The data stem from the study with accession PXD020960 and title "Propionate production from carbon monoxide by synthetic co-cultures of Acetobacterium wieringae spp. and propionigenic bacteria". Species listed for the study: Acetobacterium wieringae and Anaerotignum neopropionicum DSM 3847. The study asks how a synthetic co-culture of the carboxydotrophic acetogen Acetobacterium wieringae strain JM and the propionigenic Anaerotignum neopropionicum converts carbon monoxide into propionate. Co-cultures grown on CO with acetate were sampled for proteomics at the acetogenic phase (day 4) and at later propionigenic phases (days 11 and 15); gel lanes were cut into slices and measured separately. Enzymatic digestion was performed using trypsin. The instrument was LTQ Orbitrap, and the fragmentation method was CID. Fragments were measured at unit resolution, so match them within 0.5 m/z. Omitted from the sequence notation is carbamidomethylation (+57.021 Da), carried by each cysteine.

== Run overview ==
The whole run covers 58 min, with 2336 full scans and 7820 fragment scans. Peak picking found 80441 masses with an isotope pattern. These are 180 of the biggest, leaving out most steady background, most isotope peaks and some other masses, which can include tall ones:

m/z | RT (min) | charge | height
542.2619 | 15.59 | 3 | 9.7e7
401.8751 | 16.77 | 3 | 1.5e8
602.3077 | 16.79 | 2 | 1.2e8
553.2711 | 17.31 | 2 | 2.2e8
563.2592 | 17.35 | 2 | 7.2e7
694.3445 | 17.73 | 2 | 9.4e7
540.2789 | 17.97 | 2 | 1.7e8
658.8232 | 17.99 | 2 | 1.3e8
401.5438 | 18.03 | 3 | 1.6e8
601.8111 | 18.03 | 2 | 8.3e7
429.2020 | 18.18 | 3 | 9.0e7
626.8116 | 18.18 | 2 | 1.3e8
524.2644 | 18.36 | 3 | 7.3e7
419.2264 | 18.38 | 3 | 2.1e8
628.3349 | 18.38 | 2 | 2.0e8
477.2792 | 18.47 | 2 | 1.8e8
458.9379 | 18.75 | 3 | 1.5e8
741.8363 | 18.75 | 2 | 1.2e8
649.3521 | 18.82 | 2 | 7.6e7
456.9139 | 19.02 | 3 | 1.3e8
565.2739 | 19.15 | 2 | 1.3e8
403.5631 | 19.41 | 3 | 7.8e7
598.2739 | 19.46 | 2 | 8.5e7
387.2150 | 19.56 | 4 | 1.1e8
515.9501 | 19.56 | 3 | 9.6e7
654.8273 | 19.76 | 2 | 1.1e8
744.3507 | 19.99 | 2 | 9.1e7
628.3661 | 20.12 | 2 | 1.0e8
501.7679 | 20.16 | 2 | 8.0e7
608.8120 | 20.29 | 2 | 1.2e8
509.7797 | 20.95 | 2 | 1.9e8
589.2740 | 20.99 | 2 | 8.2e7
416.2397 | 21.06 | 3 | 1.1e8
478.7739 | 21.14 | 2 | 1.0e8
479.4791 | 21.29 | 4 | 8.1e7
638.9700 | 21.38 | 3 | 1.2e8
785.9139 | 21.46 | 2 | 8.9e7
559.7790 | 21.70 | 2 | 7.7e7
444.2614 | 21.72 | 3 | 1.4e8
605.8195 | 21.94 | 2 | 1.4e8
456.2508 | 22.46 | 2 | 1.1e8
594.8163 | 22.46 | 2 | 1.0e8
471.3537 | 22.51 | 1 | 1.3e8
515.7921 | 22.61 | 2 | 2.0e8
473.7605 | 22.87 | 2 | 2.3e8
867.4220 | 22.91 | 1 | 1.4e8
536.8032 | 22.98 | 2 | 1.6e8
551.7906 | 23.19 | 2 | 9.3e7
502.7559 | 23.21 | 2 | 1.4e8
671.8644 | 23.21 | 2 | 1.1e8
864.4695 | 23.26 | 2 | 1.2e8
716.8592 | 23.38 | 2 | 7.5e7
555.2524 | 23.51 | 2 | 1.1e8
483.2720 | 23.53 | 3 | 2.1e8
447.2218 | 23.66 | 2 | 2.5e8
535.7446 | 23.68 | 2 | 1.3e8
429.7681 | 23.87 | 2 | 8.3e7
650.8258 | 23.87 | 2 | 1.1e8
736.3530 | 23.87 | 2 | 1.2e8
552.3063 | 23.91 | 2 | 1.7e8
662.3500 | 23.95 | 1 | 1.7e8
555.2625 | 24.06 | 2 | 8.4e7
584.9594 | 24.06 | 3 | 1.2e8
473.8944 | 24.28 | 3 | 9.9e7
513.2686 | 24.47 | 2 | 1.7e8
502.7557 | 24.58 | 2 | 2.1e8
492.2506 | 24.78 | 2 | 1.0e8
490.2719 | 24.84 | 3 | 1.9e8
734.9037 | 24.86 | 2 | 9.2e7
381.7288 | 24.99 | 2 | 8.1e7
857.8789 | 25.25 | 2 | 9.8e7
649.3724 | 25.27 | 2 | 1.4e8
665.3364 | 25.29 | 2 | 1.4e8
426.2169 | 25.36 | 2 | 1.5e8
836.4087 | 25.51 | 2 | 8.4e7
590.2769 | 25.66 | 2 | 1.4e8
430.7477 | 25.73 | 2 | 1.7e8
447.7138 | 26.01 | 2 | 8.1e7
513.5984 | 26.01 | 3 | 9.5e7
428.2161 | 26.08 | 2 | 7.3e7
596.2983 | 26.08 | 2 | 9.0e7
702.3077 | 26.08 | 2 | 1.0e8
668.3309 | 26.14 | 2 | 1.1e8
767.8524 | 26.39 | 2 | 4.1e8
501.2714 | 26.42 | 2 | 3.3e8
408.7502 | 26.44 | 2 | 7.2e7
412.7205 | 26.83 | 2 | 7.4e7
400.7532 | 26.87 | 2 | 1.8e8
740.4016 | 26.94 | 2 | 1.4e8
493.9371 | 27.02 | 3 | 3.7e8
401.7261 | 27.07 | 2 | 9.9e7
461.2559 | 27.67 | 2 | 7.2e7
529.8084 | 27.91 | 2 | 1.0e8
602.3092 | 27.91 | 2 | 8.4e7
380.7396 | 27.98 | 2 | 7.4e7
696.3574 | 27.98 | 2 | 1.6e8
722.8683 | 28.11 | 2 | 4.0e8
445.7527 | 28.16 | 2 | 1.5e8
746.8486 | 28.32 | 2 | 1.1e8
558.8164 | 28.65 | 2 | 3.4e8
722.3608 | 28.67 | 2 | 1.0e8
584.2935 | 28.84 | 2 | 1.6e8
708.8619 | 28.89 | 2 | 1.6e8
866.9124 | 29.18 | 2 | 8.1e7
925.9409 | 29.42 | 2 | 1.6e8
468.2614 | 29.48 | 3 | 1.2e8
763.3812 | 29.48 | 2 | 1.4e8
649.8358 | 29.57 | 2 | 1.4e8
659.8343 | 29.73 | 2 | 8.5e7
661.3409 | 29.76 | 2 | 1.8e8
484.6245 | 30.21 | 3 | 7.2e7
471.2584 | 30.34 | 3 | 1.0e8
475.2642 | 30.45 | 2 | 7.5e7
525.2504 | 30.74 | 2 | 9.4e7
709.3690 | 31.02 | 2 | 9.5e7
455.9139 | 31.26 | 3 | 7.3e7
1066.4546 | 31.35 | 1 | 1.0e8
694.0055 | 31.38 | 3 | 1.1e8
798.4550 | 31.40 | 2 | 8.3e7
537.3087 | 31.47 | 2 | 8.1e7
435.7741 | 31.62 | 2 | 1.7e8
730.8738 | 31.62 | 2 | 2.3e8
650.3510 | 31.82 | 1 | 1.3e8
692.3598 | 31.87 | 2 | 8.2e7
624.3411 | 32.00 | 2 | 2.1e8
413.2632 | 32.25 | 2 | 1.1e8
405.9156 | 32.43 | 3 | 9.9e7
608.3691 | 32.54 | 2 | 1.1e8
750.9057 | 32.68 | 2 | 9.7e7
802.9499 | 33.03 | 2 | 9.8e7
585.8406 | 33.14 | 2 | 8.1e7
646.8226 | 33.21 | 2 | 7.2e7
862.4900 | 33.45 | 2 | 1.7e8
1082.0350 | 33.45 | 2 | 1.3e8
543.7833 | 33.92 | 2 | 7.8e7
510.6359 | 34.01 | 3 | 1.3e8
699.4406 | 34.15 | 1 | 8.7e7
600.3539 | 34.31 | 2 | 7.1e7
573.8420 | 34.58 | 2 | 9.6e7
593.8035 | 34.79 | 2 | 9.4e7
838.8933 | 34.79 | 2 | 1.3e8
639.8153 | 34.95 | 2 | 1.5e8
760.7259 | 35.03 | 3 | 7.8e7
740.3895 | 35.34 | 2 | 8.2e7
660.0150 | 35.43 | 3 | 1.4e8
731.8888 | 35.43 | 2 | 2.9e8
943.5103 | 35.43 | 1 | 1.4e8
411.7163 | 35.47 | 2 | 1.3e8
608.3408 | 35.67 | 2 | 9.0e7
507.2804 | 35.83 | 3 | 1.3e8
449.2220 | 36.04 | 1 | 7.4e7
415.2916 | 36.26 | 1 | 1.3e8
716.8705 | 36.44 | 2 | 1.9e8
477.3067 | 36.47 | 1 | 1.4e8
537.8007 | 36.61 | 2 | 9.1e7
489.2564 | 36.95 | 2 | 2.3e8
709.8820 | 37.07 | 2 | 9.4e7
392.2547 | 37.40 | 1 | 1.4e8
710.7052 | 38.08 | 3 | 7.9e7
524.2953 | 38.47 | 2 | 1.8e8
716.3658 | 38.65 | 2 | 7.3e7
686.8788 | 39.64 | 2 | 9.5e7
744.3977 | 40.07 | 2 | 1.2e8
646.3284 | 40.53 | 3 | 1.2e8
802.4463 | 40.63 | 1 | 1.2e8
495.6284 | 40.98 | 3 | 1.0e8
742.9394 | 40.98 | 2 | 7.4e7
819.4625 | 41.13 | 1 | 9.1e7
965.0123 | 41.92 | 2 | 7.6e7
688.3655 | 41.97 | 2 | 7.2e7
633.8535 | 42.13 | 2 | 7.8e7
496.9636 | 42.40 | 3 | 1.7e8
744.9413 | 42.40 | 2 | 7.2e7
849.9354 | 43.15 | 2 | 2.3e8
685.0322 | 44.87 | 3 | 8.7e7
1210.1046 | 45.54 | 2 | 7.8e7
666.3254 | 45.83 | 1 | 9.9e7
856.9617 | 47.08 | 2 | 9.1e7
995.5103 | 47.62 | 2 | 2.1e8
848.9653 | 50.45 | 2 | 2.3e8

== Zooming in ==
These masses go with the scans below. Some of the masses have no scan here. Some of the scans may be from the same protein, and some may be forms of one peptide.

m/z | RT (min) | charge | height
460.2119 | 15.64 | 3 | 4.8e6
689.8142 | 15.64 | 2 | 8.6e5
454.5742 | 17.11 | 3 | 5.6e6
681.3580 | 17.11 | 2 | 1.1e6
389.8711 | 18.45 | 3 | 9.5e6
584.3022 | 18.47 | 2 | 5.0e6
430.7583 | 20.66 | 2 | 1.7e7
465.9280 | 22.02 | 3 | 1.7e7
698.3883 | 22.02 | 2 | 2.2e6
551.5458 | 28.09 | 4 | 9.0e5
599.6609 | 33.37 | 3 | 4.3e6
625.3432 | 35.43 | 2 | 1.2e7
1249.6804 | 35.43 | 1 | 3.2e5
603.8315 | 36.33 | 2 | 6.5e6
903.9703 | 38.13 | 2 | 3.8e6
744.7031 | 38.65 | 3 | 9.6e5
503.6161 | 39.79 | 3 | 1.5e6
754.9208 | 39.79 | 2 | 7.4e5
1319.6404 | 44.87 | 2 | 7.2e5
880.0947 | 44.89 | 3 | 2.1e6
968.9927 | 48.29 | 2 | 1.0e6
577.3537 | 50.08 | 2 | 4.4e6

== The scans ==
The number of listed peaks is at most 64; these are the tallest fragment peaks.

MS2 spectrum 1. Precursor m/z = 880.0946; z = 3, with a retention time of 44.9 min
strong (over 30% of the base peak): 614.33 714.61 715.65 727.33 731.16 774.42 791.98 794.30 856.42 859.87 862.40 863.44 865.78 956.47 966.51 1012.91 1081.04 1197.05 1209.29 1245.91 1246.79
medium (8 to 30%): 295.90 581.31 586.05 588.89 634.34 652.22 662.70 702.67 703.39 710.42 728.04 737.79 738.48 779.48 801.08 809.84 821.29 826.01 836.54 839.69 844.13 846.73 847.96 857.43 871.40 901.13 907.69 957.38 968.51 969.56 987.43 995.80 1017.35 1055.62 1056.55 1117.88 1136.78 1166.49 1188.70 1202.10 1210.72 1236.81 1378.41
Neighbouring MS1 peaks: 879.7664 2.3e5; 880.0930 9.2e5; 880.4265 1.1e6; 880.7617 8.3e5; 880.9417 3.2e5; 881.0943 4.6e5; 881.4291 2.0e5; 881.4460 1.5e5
Top hit: LCDQGESQYQPLYSLELPIEQK
Certainty: 0.90
From: Formate--tetrahydrofolate ligase (fhs_3, A0A1F2PFH9, Acetobacterium wieringae)
Peak identities: 614.33 (y5), 703.39 (b6), 710.42 (b12++ or y6-NH3), 715.65 (y12++), 727.33 (y6), 779.48 (y13++), 791.98 (b13++), 856.42 (y7), 857.43 (y7 M+1), 956.47 (b16++), 968.51 (y16++), 1012.91 (b17++), 1117.88 (b19++), 1209.29 (b10)

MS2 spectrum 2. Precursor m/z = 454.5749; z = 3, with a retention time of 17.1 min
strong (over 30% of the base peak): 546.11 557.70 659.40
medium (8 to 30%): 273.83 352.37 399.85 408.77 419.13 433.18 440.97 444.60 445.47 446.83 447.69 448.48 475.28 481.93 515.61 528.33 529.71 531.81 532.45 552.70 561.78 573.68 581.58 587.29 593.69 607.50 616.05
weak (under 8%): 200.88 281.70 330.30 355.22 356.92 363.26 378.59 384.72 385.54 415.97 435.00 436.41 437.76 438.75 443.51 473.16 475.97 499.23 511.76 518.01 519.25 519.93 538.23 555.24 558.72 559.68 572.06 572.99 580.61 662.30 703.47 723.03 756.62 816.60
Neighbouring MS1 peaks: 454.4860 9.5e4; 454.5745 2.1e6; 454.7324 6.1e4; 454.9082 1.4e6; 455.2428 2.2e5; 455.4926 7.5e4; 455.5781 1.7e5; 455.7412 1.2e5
Top hit: MKTDVQIAQEAK
Certainty: 0.99
From: Formate--tetrahydrofolate ligase (fhs_3, A0A1F2PFH9, Acetobacterium wieringae)
Peak identities: 273.83 (y5++), 352.37 (b6++), 399.85 (b7-H2O++), 408.77 (b7++), 444.60 (b8++), 475.28 (y4), 528.33 (y5-H2O), 546.11 (y5), 572.99 (b10++), 616.05 (y11++), 659.40 (y6), 703.47 (b6), 816.60 (b7)

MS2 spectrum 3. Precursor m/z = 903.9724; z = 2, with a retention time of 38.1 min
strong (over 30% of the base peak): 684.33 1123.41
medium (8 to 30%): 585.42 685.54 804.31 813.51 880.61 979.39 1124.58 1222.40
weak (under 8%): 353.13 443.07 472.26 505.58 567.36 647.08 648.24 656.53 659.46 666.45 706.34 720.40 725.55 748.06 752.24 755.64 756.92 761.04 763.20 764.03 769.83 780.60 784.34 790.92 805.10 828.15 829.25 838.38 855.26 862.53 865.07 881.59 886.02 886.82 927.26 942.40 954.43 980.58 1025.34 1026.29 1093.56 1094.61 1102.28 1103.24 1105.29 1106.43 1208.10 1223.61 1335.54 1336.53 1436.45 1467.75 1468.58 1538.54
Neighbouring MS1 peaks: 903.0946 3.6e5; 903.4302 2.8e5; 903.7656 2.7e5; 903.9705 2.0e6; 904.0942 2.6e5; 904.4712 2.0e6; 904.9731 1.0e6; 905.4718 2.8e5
Top hit: KLETIVPVVNDQMASY
Certainty: 0.99
From: Adenylosuccinate synthetase (purA, A0A5D0WUW0, Acetobacterium wieringae)
Peak identities: 567.36 (b5-H2O), 585.42 (b5), 666.45 (b6-H2O), 684.33 (b6), 769.83 (b14++), 804.31 (b15-H2O++), 813.51 (b15++), 828.15 (y7), 829.25 (y7 M+1), 880.61 (b8), 881.59 (b8 M+1), 927.26 (y8), 979.39 (b9), 980.58 (b9 M+1), 1093.56 (b10), 1094.61 (b10 M+1), 1105.29 (y10-H2O), 1123.41 (y10), 1124.58 (y10 M+1), 1222.40 (y11), 1336.53 (b12), 1436.45 (y13), 1467.75 (b13), 1468.58 (b13 M+1), 1538.54 (b14)

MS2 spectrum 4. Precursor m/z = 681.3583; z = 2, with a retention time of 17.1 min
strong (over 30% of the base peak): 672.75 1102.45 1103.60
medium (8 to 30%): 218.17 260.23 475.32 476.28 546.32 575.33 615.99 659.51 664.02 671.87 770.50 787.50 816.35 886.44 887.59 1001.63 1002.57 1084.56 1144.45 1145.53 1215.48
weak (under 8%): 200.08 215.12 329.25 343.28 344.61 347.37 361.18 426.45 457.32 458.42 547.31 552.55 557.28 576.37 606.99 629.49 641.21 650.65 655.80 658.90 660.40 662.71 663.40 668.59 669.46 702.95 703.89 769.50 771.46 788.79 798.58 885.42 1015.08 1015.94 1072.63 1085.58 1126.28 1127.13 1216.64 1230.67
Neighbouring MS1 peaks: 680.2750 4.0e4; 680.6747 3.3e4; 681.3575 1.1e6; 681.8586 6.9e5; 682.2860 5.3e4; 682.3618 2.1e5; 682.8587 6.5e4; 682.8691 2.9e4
Same neutral mass as scan 2, at another charge and at about the same time. Shared peaks include scan 2's b7, y4, y5, y6 and y11++.
Top hit: MKTDVQIAQEAK
Certainty: 0.99
From: Formate--tetrahydrofolate ligase (fhs_3, A0A1F2PFH9, Acetobacterium wieringae)
Peak identities: 200.08 (y2-H2O), 218.17 (y2), 260.23 (b2), 329.25 (y3-H2O), 343.28 (b3-H2O), 347.37 (y3), 361.18 (b3), 457.32 (y4-H2O), 475.32 (y4), 476.28 (b4), 546.32 (y5), 557.28 (b5-H2O), 575.33 (b5), 576.37 (b5 M+1), 615.99 (y11++), 659.51 (y6), 660.40 (y6 M+1), 672.75 (precursor-H2O++), 769.50 (y7-H2O), 770.50 (y7-NH3), 771.46 (y7-NH3 M+1), 787.50 (y7), 798.58 (b7-H2O), 816.35 (b7), 886.44 (y8), 1001.63 (y9), 1002.57 (y9 M+1), 1084.56 (y10-H2O), 1102.45 (y10), 1103.60 (y10 M+1), 1144.45 (b10), 1145.53 (b10 M+1), 1215.48 (b11), 1216.64 (b11 M+1), 1230.67 (y11)

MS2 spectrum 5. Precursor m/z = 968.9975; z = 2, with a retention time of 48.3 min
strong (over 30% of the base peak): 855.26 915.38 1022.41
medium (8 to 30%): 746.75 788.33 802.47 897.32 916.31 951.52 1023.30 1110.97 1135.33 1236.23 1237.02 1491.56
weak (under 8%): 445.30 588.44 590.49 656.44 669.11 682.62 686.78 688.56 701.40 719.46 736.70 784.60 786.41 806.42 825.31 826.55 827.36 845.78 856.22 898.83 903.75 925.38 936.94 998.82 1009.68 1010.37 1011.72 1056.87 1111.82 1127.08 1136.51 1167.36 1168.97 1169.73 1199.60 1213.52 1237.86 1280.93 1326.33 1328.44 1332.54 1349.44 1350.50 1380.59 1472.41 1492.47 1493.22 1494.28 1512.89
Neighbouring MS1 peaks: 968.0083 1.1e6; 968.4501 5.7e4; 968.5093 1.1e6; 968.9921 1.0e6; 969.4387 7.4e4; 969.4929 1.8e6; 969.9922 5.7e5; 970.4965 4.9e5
Top hit: VEPVYITLPGWMSDTTK
Certainty: 0.99
From: Adenylosuccinate synthetase (purA, A0A5D0WUW0, Acetobacterium wieringae)
Peak identities: 588.44 (b5), 701.40 (b6), 802.47 (b7), 806.42 (y14++), 855.26 (y15++), 897.32 (b8-H2O), 915.38 (b8), 916.31 (b8 M+1), 925.38 (y8), 1022.41 (y9), 1023.30 (y9 M+1), 1135.33 (y10), 1136.51 (y10 M+1), 1332.54 (y12-NH3)

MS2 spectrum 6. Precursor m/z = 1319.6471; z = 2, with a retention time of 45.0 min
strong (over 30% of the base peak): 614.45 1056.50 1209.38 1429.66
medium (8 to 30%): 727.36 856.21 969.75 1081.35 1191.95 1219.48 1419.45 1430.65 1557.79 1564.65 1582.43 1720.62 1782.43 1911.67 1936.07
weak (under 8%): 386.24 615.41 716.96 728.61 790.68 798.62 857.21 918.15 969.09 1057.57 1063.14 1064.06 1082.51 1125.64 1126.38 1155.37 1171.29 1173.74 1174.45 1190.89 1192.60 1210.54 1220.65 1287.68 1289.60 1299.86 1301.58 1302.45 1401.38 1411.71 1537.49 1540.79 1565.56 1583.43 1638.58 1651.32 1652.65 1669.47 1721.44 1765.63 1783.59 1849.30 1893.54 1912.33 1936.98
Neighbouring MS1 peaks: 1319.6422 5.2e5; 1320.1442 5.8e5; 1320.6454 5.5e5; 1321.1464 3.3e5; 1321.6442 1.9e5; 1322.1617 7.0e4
Same neutral mass as scan 1, at another charge and at about the same time. Recurring here: scan 1's b10, y5, y6 and y7.
Top hit: LCDQGESQYQPLYSLELPIEQK
Certainty: 0.99
From: Formate--tetrahydrofolate ligase (fhs_3, A0A1F2PFH9, Acetobacterium wieringae)
Peak identities: 386.24 (y3-H2O), 614.45 (y5), 615.41 (y5 M+1), 727.36 (y6), 856.21 (y7), 857.21 (y7 M+1), 918.15 (b8), 969.75 (y8), 1056.50 (y9), 1057.57 (y9 M+1), 1063.14 (b9-H2O), 1064.06 (b9-H2O M+1), 1081.35 (b9), 1082.51 (b9 M+1), 1125.64 (y19++), 1209.38 (b10), 1210.54 (b10 M+1), 1219.48 (y10), 1220.65 (y10 M+1), 1289.60 (b11-NH3), 1401.38 (b12-H2O), 1411.71 (y12-H2O), 1419.45 (b12), 1429.66 (y12), 1430.65 (y12 M+1), 1540.79 (y13-NH3), 1557.79 (y13), 1564.65 (b13-H2O), 1582.43 (b13), 1583.43 (b13 M+1), 1652.65 (b14-NH3), 1669.47 (b14), 1720.62 (y14), 1721.44 (y14 M+1), 1765.63 (b15-NH3), 1782.43 (b15), 1783.59 (b15 M+1), 1911.67 (b16), 1936.07 (y16), 1936.98 (y16 M+1)

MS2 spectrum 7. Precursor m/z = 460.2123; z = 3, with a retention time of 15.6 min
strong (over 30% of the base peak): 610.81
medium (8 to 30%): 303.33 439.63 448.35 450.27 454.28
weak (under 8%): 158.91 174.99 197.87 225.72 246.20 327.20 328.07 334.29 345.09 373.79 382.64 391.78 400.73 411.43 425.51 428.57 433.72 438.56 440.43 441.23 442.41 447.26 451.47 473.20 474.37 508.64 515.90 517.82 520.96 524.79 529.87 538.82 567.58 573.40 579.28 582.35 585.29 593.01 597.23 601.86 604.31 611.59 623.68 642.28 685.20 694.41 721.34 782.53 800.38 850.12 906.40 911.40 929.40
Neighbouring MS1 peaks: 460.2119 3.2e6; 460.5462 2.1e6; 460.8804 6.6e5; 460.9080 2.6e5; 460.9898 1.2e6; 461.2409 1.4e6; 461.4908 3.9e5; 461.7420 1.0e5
Top hit: GTGEKPDDEFGAR
Certainty: 0.99
From: Adenylosuccinate synthetase (purA, A0A5D0WUW0, Acetobacterium wieringae)
Peak identities: 225.72 (y4++), 303.33 (y3), 391.78 (b8-H2O++), 450.27 (y4), 451.47 (y4 M+1), 517.82 (y9++), 529.87 (b10-H2O++), 538.82 (b10++), 573.40 (y10-H2O++), 579.28 (y5), 582.35 (y10++), 601.86 (y11-H2O++), 610.81 (y11++), 906.40 (y8), 929.40 (b9)

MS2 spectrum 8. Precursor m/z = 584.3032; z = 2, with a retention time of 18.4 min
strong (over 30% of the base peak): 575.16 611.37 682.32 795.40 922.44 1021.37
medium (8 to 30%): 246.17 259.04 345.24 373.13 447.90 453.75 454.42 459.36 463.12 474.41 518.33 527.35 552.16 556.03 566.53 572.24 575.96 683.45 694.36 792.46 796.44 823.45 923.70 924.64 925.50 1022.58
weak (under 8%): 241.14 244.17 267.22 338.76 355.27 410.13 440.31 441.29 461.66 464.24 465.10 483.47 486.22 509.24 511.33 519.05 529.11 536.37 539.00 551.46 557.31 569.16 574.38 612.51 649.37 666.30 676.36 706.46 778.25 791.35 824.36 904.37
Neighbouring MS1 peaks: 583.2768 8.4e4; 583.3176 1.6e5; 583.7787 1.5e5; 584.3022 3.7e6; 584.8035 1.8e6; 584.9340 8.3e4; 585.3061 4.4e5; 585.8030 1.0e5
Top hit: GGEELAHEVVK
Certainty: 0.99
From: Formate--tetrahydrofolate ligase (fhs_3, A0A1F2PFH9, Acetobacterium wieringae)
Peak identities: 244.17 (b3), 246.17 (y2), 345.24 (y3), 355.27 (b4-H2O), 373.13 (b4), 474.41 (y4), 486.22 (b5), 527.35 (y9++), 556.03 (y10++), 557.31 (b6), 575.16 (precursor-H2O++), 611.37 (y5), 612.51 (y5 M+1), 666.30 (a7), 676.36 (b7-H2O), 682.32 (y6), 683.45 (y6 M+1), 694.36 (b7), 795.40 (y7), 796.44 (y7 M+1), 823.45 (b8), 824.36 (b8 M+1), 904.37 (b9-H2O), 922.44 (b9), 1021.37 (b10)

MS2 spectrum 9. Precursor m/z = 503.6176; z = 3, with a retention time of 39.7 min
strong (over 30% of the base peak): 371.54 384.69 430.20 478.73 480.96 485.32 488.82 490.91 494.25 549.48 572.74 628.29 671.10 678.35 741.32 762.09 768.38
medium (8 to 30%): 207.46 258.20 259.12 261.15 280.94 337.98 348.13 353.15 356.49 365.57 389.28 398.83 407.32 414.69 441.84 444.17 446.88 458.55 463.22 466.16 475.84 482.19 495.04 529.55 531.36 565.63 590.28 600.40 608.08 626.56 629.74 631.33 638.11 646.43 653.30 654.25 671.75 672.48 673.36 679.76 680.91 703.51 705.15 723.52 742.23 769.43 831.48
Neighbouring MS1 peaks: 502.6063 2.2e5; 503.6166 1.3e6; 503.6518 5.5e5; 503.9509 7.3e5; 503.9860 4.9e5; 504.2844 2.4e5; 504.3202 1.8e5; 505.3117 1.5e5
Top hit: KIEPYTVEALFAK
Certainty: 0.99
From: Adenylosuccinate synthetase (purA, A0A5D0WUW0, Acetobacterium wieringae)
Peak identities: 365.57 (y3), 371.54 (b3), 478.73 (y4), 480.96 (b8++), 549.48 (y5), 646.43 (b11++), 678.35 (y6)

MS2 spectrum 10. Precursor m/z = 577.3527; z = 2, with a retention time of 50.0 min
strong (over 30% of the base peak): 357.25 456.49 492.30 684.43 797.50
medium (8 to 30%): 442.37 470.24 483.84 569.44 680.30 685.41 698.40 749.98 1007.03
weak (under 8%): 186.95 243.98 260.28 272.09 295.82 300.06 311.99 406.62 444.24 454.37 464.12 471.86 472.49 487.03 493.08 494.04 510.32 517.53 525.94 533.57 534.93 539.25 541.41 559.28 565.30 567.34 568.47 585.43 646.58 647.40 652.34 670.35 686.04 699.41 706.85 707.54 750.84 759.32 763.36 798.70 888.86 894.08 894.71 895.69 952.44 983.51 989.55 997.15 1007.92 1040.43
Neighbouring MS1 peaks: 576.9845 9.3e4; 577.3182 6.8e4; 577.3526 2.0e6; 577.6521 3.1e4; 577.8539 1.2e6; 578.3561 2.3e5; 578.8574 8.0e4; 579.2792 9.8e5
Top hit: LGWIDIPVLK
Certainty: 0.99
From: Adenylosuccinate synthetase (purA, A0A5D0WUW0, Acetobacterium wieringae)
Peak identities: 260.28 (y2), 357.25 (b3), 442.37 (a4), 456.49 (y4), 470.24 (b4), 492.30 (y8++), 567.34 (b5-H2O), 569.44 (y5), 585.43 (b5), 680.30 (b6-H2O), 684.43 (y6), 685.41 (y6 M+1), 698.40 (b6), 699.41 (b6 M+1), 797.50 (y7), 894.71 (b8), 895.69 (b8 M+1), 983.51 (y8), 989.55 (b9-H2O)

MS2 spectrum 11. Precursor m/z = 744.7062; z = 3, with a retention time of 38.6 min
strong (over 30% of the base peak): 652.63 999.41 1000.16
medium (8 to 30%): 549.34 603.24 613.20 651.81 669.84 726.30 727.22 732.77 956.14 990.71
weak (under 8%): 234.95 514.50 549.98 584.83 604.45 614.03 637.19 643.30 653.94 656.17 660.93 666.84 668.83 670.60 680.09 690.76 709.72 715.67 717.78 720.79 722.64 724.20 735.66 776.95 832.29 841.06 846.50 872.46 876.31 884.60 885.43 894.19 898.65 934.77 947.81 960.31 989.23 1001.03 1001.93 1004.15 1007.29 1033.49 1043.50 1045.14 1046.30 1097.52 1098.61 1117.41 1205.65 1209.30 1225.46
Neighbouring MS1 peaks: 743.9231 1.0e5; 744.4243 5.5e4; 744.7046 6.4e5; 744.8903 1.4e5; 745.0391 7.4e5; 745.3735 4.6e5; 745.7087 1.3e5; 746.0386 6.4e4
Top hit: SFSDDQTLLGAPQDFNIHVK
Certainty: 0.99
From: Formate--tetrahydrofolate ligase (fhs_3, A0A1F2PFH9, Acetobacterium wieringae)
Peak identities: 549.34 (y9++), 584.83 (y10++), 613.20 (y11++), 669.84 (y12++), 726.30 (y13++), 776.95 (y14++), 841.06 (y15++), 872.46 (y7), 876.31 (b8-H2O), 898.65 (y16++), 956.14 (y17++), 990.71 (y18-H2O++), 999.41 (y18++), 1043.50 (b19++), 1097.52 (y9), 1098.61 (y9 M+1)

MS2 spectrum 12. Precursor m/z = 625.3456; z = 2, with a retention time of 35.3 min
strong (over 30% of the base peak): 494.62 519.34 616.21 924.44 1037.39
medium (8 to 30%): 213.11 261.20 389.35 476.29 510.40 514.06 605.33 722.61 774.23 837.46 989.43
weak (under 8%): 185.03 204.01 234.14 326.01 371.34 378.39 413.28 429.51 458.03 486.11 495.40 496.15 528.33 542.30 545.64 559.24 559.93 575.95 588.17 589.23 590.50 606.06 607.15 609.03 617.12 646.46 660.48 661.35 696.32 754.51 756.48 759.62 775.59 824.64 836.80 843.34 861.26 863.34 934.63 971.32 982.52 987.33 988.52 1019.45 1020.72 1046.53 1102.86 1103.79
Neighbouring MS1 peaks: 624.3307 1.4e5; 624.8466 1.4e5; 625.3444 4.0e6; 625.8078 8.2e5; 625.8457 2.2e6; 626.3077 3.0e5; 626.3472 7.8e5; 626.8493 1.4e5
Top hit: VILSDVFSQGGK
Certainty: 0.99
From: Formate--tetrahydrofolate ligase (fhs_3, A0A1F2PFH9, Acetobacterium wieringae)
Peak identities: 204.01 (y2), 213.11 (b2), 261.20 (y3), 389.35 (y4), 413.28 (b4), 476.29 (y5), 510.40 (b5-H2O), 519.34 (y10++), 528.33 (b5), 605.33 (y6-H2O), 616.21 (precursor-H2O++), 722.61 (y7), 756.48 (b7-H2O), 774.23 (b7), 837.46 (y8), 924.44 (y9), 989.43 (b9), 1019.45 (y10-H2O), 1037.39 (y10), 1046.53 (b10)

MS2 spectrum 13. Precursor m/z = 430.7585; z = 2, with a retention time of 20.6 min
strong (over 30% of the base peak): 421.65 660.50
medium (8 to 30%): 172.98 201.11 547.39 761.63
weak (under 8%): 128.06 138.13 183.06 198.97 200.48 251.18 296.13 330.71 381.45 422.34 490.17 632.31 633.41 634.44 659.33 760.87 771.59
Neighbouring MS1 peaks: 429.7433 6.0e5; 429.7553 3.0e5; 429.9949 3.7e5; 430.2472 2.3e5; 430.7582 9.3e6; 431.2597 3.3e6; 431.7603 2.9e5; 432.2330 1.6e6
Top hit: LSIAELSK
Certainty: 0.60
From: HTH-type transcriptional regulator PuuR (puuR_4, A0A136WEE7, Anaerotignum neopropionicum), if the peptide is right
Peak identities: 172.98 (a2), 201.11 (b2), 296.13 (b3-H2O), 330.71 (y6++), 421.65 (precursor-H2O++), 547.39 (y5), 660.50 (y6)

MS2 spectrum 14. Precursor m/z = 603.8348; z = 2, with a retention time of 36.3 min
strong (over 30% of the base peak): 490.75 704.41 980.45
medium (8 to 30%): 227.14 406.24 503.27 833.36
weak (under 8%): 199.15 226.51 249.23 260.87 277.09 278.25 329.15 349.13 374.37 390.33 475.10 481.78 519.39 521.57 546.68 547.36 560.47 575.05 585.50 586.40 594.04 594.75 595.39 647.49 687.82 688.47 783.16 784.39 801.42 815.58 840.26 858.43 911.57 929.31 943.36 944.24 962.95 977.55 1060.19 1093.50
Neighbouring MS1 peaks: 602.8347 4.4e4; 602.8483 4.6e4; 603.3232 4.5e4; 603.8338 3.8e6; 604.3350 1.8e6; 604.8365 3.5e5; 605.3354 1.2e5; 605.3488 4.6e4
Top hit: ILFEGQLGAMK
Certainty: 0.99
From: Adenylosuccinate synthetase (purA, A0A5D0WUW0, Acetobacterium wieringae)
Peak identities: 199.15 (a2), 227.14 (b2), 349.13 (y3), 406.24 (y4), 490.75 (y9++), 503.27 (b4), 519.39 (y5), 547.36 (y10++), 594.75 (precursor-H2O++), 688.47 (b6), 704.41 (y7), 784.39 (b7-NH3), 801.42 (b7), 833.36 (y8), 858.43 (b8), 980.45 (y9), 1093.50 (y10)

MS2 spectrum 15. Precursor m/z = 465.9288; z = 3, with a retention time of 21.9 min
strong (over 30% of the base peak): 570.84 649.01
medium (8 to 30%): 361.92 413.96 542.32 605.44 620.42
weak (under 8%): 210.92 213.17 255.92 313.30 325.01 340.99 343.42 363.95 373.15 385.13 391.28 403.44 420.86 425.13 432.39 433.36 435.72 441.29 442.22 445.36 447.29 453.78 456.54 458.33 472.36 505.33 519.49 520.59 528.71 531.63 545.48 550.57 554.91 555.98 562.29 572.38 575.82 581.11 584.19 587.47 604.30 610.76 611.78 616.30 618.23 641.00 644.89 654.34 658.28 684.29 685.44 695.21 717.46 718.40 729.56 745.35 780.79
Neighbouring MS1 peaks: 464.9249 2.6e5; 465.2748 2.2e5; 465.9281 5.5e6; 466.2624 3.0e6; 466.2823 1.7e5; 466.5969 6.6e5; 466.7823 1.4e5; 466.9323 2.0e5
Top hit: VGVGPNREDLAIR
Certainty: 0.99
From: Adenylosuccinate synthetase (purA, A0A5D0WUW0, Acetobacterium wieringae)
Peak identities: 361.92 (y9+++), 413.96 (y11+++), 542.32 (y9++), 570.84 (y10++), 620.42 (y11++), 649.01 (y12++)

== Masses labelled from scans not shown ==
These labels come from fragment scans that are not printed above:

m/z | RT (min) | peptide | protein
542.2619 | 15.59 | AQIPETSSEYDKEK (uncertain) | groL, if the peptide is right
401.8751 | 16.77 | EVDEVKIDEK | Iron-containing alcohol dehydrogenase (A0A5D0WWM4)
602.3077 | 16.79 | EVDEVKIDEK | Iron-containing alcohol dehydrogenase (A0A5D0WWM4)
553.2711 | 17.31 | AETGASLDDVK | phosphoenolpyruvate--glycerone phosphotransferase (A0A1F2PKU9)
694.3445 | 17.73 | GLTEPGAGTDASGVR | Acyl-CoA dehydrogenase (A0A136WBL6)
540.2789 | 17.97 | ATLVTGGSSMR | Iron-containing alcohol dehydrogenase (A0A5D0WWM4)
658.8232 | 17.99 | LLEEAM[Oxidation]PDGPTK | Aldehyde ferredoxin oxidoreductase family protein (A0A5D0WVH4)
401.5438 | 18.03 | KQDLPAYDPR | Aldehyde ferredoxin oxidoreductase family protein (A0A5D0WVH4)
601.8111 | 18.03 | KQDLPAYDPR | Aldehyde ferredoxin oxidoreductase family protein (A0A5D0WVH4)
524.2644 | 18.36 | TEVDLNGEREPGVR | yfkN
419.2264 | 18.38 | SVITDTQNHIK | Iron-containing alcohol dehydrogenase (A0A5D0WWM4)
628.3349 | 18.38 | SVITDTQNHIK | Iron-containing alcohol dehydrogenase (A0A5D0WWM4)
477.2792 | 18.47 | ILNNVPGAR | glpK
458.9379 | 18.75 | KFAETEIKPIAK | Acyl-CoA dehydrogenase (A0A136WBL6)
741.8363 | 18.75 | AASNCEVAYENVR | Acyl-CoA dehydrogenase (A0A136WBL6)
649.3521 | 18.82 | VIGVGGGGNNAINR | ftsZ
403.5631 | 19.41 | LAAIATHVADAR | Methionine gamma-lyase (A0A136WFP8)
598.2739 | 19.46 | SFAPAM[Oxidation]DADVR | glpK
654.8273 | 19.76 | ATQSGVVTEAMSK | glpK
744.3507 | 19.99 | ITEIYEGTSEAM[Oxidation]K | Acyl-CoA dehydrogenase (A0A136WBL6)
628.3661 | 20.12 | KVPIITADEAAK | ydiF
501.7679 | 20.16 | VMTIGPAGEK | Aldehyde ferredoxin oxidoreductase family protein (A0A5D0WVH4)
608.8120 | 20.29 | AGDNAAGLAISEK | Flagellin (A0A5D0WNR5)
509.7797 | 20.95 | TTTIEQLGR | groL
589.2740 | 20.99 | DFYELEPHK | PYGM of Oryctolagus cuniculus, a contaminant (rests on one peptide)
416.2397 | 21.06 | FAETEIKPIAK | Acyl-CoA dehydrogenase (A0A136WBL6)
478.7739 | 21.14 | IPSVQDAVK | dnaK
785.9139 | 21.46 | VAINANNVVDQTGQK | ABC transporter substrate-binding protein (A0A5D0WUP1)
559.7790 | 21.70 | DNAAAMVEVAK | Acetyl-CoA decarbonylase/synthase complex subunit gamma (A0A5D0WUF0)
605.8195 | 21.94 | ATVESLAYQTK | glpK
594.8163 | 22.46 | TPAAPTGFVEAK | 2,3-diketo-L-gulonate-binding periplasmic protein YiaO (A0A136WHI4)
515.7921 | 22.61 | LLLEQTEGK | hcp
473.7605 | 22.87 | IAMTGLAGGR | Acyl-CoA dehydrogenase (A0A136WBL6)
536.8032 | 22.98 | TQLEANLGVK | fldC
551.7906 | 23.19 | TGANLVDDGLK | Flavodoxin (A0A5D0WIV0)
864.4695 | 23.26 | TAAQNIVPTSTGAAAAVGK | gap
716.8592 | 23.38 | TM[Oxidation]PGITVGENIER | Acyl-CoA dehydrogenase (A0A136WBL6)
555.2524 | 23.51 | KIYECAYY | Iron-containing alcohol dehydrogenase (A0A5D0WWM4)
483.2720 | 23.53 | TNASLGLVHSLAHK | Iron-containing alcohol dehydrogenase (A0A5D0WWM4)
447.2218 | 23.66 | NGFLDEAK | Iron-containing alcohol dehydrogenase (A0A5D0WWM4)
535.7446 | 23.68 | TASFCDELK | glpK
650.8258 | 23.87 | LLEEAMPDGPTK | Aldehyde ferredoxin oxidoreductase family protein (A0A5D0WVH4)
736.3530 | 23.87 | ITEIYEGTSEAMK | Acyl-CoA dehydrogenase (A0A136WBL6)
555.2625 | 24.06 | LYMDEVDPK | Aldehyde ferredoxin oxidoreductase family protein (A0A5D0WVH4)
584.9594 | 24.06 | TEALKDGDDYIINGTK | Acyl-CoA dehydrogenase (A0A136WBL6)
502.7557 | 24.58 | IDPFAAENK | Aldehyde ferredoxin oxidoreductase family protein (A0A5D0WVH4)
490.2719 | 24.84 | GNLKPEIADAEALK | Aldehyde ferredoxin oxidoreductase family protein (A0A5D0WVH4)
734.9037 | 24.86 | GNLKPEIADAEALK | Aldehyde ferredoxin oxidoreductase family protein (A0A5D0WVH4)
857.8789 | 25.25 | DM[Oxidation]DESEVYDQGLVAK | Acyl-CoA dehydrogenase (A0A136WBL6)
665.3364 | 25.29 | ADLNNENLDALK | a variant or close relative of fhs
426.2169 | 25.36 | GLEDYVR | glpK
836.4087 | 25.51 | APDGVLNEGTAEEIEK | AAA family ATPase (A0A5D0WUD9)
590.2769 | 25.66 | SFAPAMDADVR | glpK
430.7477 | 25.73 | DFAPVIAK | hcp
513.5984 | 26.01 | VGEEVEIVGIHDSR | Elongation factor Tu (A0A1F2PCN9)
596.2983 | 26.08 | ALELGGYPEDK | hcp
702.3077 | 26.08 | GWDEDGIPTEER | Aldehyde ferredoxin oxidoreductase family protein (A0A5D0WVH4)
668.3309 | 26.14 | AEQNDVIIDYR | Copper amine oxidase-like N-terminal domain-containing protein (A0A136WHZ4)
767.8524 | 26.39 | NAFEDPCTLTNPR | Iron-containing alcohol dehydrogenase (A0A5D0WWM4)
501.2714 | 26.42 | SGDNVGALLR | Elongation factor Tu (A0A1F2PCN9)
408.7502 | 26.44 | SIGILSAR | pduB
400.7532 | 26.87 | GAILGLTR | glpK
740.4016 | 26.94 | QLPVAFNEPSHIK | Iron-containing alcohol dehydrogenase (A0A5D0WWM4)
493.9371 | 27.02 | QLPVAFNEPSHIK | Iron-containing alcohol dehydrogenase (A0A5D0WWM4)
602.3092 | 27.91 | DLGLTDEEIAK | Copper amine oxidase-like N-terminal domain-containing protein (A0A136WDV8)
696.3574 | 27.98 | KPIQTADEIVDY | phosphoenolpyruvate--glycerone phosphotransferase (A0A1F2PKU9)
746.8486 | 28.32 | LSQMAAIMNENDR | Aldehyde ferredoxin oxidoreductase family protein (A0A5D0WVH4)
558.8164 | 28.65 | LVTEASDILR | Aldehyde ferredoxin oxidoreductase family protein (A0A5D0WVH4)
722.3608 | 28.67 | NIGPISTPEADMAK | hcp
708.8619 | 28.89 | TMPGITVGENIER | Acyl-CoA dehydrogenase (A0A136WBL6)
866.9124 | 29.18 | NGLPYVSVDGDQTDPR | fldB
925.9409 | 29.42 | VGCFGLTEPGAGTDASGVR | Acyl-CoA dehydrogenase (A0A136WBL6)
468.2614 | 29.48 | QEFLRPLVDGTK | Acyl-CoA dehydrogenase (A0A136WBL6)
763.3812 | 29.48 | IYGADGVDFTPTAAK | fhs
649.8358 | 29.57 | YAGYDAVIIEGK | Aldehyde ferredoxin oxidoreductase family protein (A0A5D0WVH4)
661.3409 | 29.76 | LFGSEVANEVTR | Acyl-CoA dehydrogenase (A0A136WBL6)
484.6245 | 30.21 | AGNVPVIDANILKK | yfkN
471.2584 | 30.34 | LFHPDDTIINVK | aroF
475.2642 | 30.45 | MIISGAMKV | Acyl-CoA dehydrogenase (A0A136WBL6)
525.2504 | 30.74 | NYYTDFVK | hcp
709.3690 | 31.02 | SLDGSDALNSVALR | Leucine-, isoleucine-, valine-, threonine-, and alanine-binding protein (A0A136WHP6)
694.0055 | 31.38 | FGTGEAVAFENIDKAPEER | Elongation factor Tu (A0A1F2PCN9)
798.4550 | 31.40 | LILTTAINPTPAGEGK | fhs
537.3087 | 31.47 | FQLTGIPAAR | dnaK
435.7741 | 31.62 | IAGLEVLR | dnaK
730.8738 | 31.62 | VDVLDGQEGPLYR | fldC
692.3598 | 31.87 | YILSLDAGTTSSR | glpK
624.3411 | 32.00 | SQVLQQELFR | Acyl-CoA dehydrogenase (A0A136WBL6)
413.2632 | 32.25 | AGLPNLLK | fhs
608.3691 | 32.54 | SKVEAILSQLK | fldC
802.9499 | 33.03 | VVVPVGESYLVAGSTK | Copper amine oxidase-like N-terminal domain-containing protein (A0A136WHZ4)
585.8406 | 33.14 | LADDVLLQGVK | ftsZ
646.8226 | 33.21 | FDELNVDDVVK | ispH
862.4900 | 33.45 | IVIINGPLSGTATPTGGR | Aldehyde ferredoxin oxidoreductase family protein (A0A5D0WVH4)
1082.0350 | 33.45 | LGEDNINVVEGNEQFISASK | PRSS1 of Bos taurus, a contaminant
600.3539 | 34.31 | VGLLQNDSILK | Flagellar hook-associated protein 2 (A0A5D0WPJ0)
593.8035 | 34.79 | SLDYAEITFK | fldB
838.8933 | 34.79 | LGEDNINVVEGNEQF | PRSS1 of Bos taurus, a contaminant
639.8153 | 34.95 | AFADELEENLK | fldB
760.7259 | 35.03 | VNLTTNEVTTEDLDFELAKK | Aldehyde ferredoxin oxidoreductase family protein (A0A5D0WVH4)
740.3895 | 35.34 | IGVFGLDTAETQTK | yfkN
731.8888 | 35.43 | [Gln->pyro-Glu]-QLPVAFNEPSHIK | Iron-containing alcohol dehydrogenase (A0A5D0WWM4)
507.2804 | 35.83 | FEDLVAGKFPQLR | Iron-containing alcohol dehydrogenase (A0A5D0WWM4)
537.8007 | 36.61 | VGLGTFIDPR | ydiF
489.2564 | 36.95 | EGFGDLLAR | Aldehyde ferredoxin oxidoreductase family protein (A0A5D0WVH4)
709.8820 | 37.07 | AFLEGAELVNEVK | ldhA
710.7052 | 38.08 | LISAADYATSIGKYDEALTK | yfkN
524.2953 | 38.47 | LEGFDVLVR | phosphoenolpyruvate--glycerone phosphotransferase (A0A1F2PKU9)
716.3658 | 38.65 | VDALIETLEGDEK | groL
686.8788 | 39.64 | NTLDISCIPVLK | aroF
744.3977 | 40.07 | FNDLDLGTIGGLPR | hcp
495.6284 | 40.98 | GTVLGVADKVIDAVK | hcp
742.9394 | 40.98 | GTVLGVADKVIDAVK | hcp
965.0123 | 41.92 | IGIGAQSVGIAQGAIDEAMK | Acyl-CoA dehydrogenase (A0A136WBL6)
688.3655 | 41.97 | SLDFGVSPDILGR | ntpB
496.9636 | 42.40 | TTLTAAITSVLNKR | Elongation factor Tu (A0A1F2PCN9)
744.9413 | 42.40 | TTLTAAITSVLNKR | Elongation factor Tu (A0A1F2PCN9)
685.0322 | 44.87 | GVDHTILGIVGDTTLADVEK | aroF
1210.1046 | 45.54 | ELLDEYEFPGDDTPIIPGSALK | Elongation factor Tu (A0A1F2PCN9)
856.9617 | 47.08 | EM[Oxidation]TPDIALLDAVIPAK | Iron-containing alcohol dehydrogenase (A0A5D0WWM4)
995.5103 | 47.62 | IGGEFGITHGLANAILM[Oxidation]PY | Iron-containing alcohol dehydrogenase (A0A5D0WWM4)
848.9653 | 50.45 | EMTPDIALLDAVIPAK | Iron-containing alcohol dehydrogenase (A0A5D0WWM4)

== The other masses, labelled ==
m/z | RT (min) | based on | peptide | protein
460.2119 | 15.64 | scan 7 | GTGEKPDDEFGAR | purA
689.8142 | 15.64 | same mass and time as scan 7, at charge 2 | GTGEKPDDEFGAR | purA
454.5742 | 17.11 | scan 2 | MKTDVQIAQEAK | Formate--tetrahydrofolate ligase (A0A1F2PFH9)
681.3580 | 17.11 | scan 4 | MKTDVQIAQEAK | Formate--tetrahydrofolate ligase (A0A1F2PFH9)
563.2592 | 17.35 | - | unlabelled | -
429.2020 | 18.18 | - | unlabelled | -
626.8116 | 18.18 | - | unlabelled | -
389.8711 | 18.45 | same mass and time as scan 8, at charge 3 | GGEELAHEVVK | Formate--tetrahydrofolate ligase (A0A1F2PFH9)
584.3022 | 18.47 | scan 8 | GGEELAHEVVK | Formate--tetrahydrofolate ligase (A0A1F2PFH9)
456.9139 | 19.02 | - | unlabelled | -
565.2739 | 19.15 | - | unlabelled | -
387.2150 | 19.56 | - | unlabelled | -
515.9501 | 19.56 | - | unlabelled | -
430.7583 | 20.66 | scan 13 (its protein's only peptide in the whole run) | LSIAELSK (uncertain) | HTH-type transcriptional regulator PuuR (A0A136WEE7), if the peptide is right (rests on one peptide)
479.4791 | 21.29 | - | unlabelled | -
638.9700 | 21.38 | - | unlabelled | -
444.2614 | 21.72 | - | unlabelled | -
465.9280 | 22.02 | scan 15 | VGVGPNREDLAIR | purA
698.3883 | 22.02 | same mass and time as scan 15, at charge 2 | VGVGPNREDLAIR | purA
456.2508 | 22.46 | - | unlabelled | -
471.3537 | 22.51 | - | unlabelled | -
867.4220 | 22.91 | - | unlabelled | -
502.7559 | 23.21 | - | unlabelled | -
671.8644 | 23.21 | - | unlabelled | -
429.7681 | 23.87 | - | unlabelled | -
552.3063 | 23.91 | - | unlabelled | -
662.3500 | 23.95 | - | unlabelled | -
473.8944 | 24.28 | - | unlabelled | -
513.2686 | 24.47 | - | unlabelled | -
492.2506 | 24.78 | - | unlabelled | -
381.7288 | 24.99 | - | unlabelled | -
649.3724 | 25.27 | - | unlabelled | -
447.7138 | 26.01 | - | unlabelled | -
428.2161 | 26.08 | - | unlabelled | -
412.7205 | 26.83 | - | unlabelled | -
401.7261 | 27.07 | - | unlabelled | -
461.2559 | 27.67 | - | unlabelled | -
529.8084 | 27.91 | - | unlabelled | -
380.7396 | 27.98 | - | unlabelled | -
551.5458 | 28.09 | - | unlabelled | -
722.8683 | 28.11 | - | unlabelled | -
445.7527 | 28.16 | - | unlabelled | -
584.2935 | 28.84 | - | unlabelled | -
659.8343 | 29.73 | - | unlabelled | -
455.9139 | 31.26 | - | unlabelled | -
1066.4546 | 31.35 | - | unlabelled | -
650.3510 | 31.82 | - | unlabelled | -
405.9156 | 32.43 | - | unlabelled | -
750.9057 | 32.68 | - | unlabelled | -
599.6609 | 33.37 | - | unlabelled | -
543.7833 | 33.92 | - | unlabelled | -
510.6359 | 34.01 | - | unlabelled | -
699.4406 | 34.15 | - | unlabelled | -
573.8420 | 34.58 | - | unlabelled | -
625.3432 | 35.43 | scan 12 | VILSDVFSQGGK | Formate--tetrahydrofolate ligase (A0A1F2PFH9)
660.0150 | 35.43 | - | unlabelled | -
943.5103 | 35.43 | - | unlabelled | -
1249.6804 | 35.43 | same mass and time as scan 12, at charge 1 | VILSDVFSQGGK | Formate--tetrahydrofolate ligase (A0A1F2PFH9)
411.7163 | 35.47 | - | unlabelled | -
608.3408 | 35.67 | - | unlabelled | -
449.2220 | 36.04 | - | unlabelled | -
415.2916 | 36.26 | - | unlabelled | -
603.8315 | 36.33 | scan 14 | ILFEGQLGAMK | purA
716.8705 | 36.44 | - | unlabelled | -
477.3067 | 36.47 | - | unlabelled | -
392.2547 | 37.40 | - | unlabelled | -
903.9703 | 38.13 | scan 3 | KLETIVPVVNDQMASY | purA
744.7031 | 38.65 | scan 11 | SFSDDQTLLGAPQDFNIHVK | Formate--tetrahydrofolate ligase (A0A1F2PFH9)
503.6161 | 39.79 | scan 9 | KIEPYTVEALFAK | purA
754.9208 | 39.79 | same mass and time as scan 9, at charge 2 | KIEPYTVEALFAK | purA
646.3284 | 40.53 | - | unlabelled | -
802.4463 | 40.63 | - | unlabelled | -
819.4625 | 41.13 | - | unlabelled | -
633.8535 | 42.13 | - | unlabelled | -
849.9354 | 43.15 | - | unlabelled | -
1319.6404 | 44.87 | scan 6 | LCDQGESQYQPLYSLELPIEQK | Formate--tetrahydrofolate ligase (A0A1F2PFH9)
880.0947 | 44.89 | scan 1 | LCDQGESQYQPLYSLELPIEQK | Formate--tetrahydrofolate ligase (A0A1F2PFH9)
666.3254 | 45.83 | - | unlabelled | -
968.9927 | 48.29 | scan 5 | VEPVYITLPGWMSDTTK | purA
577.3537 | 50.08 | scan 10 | LGWIDIPVLK | purA

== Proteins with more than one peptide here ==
- Scans 1, 2, 4, 6, 8, 11 and 12: 5 peptides of Formate--tetrahydrofolate ligase (fhs_3, A0A1F2PFH9, Acetobacterium wieringae). These scans cover residues 1-12, 403-447 and 492-511 of its 556 residues.
- Scans 3, 5, 7, 9, 10, 14 and 15: 7 peptides of Adenylosuccinate synthetase (purA, A0A5D0WUW0, Acetobacterium wieringae). These scans cover residues 156-184, 213-223, 287-299, 306-315, 365-381 and 410-422 of its 422 residues.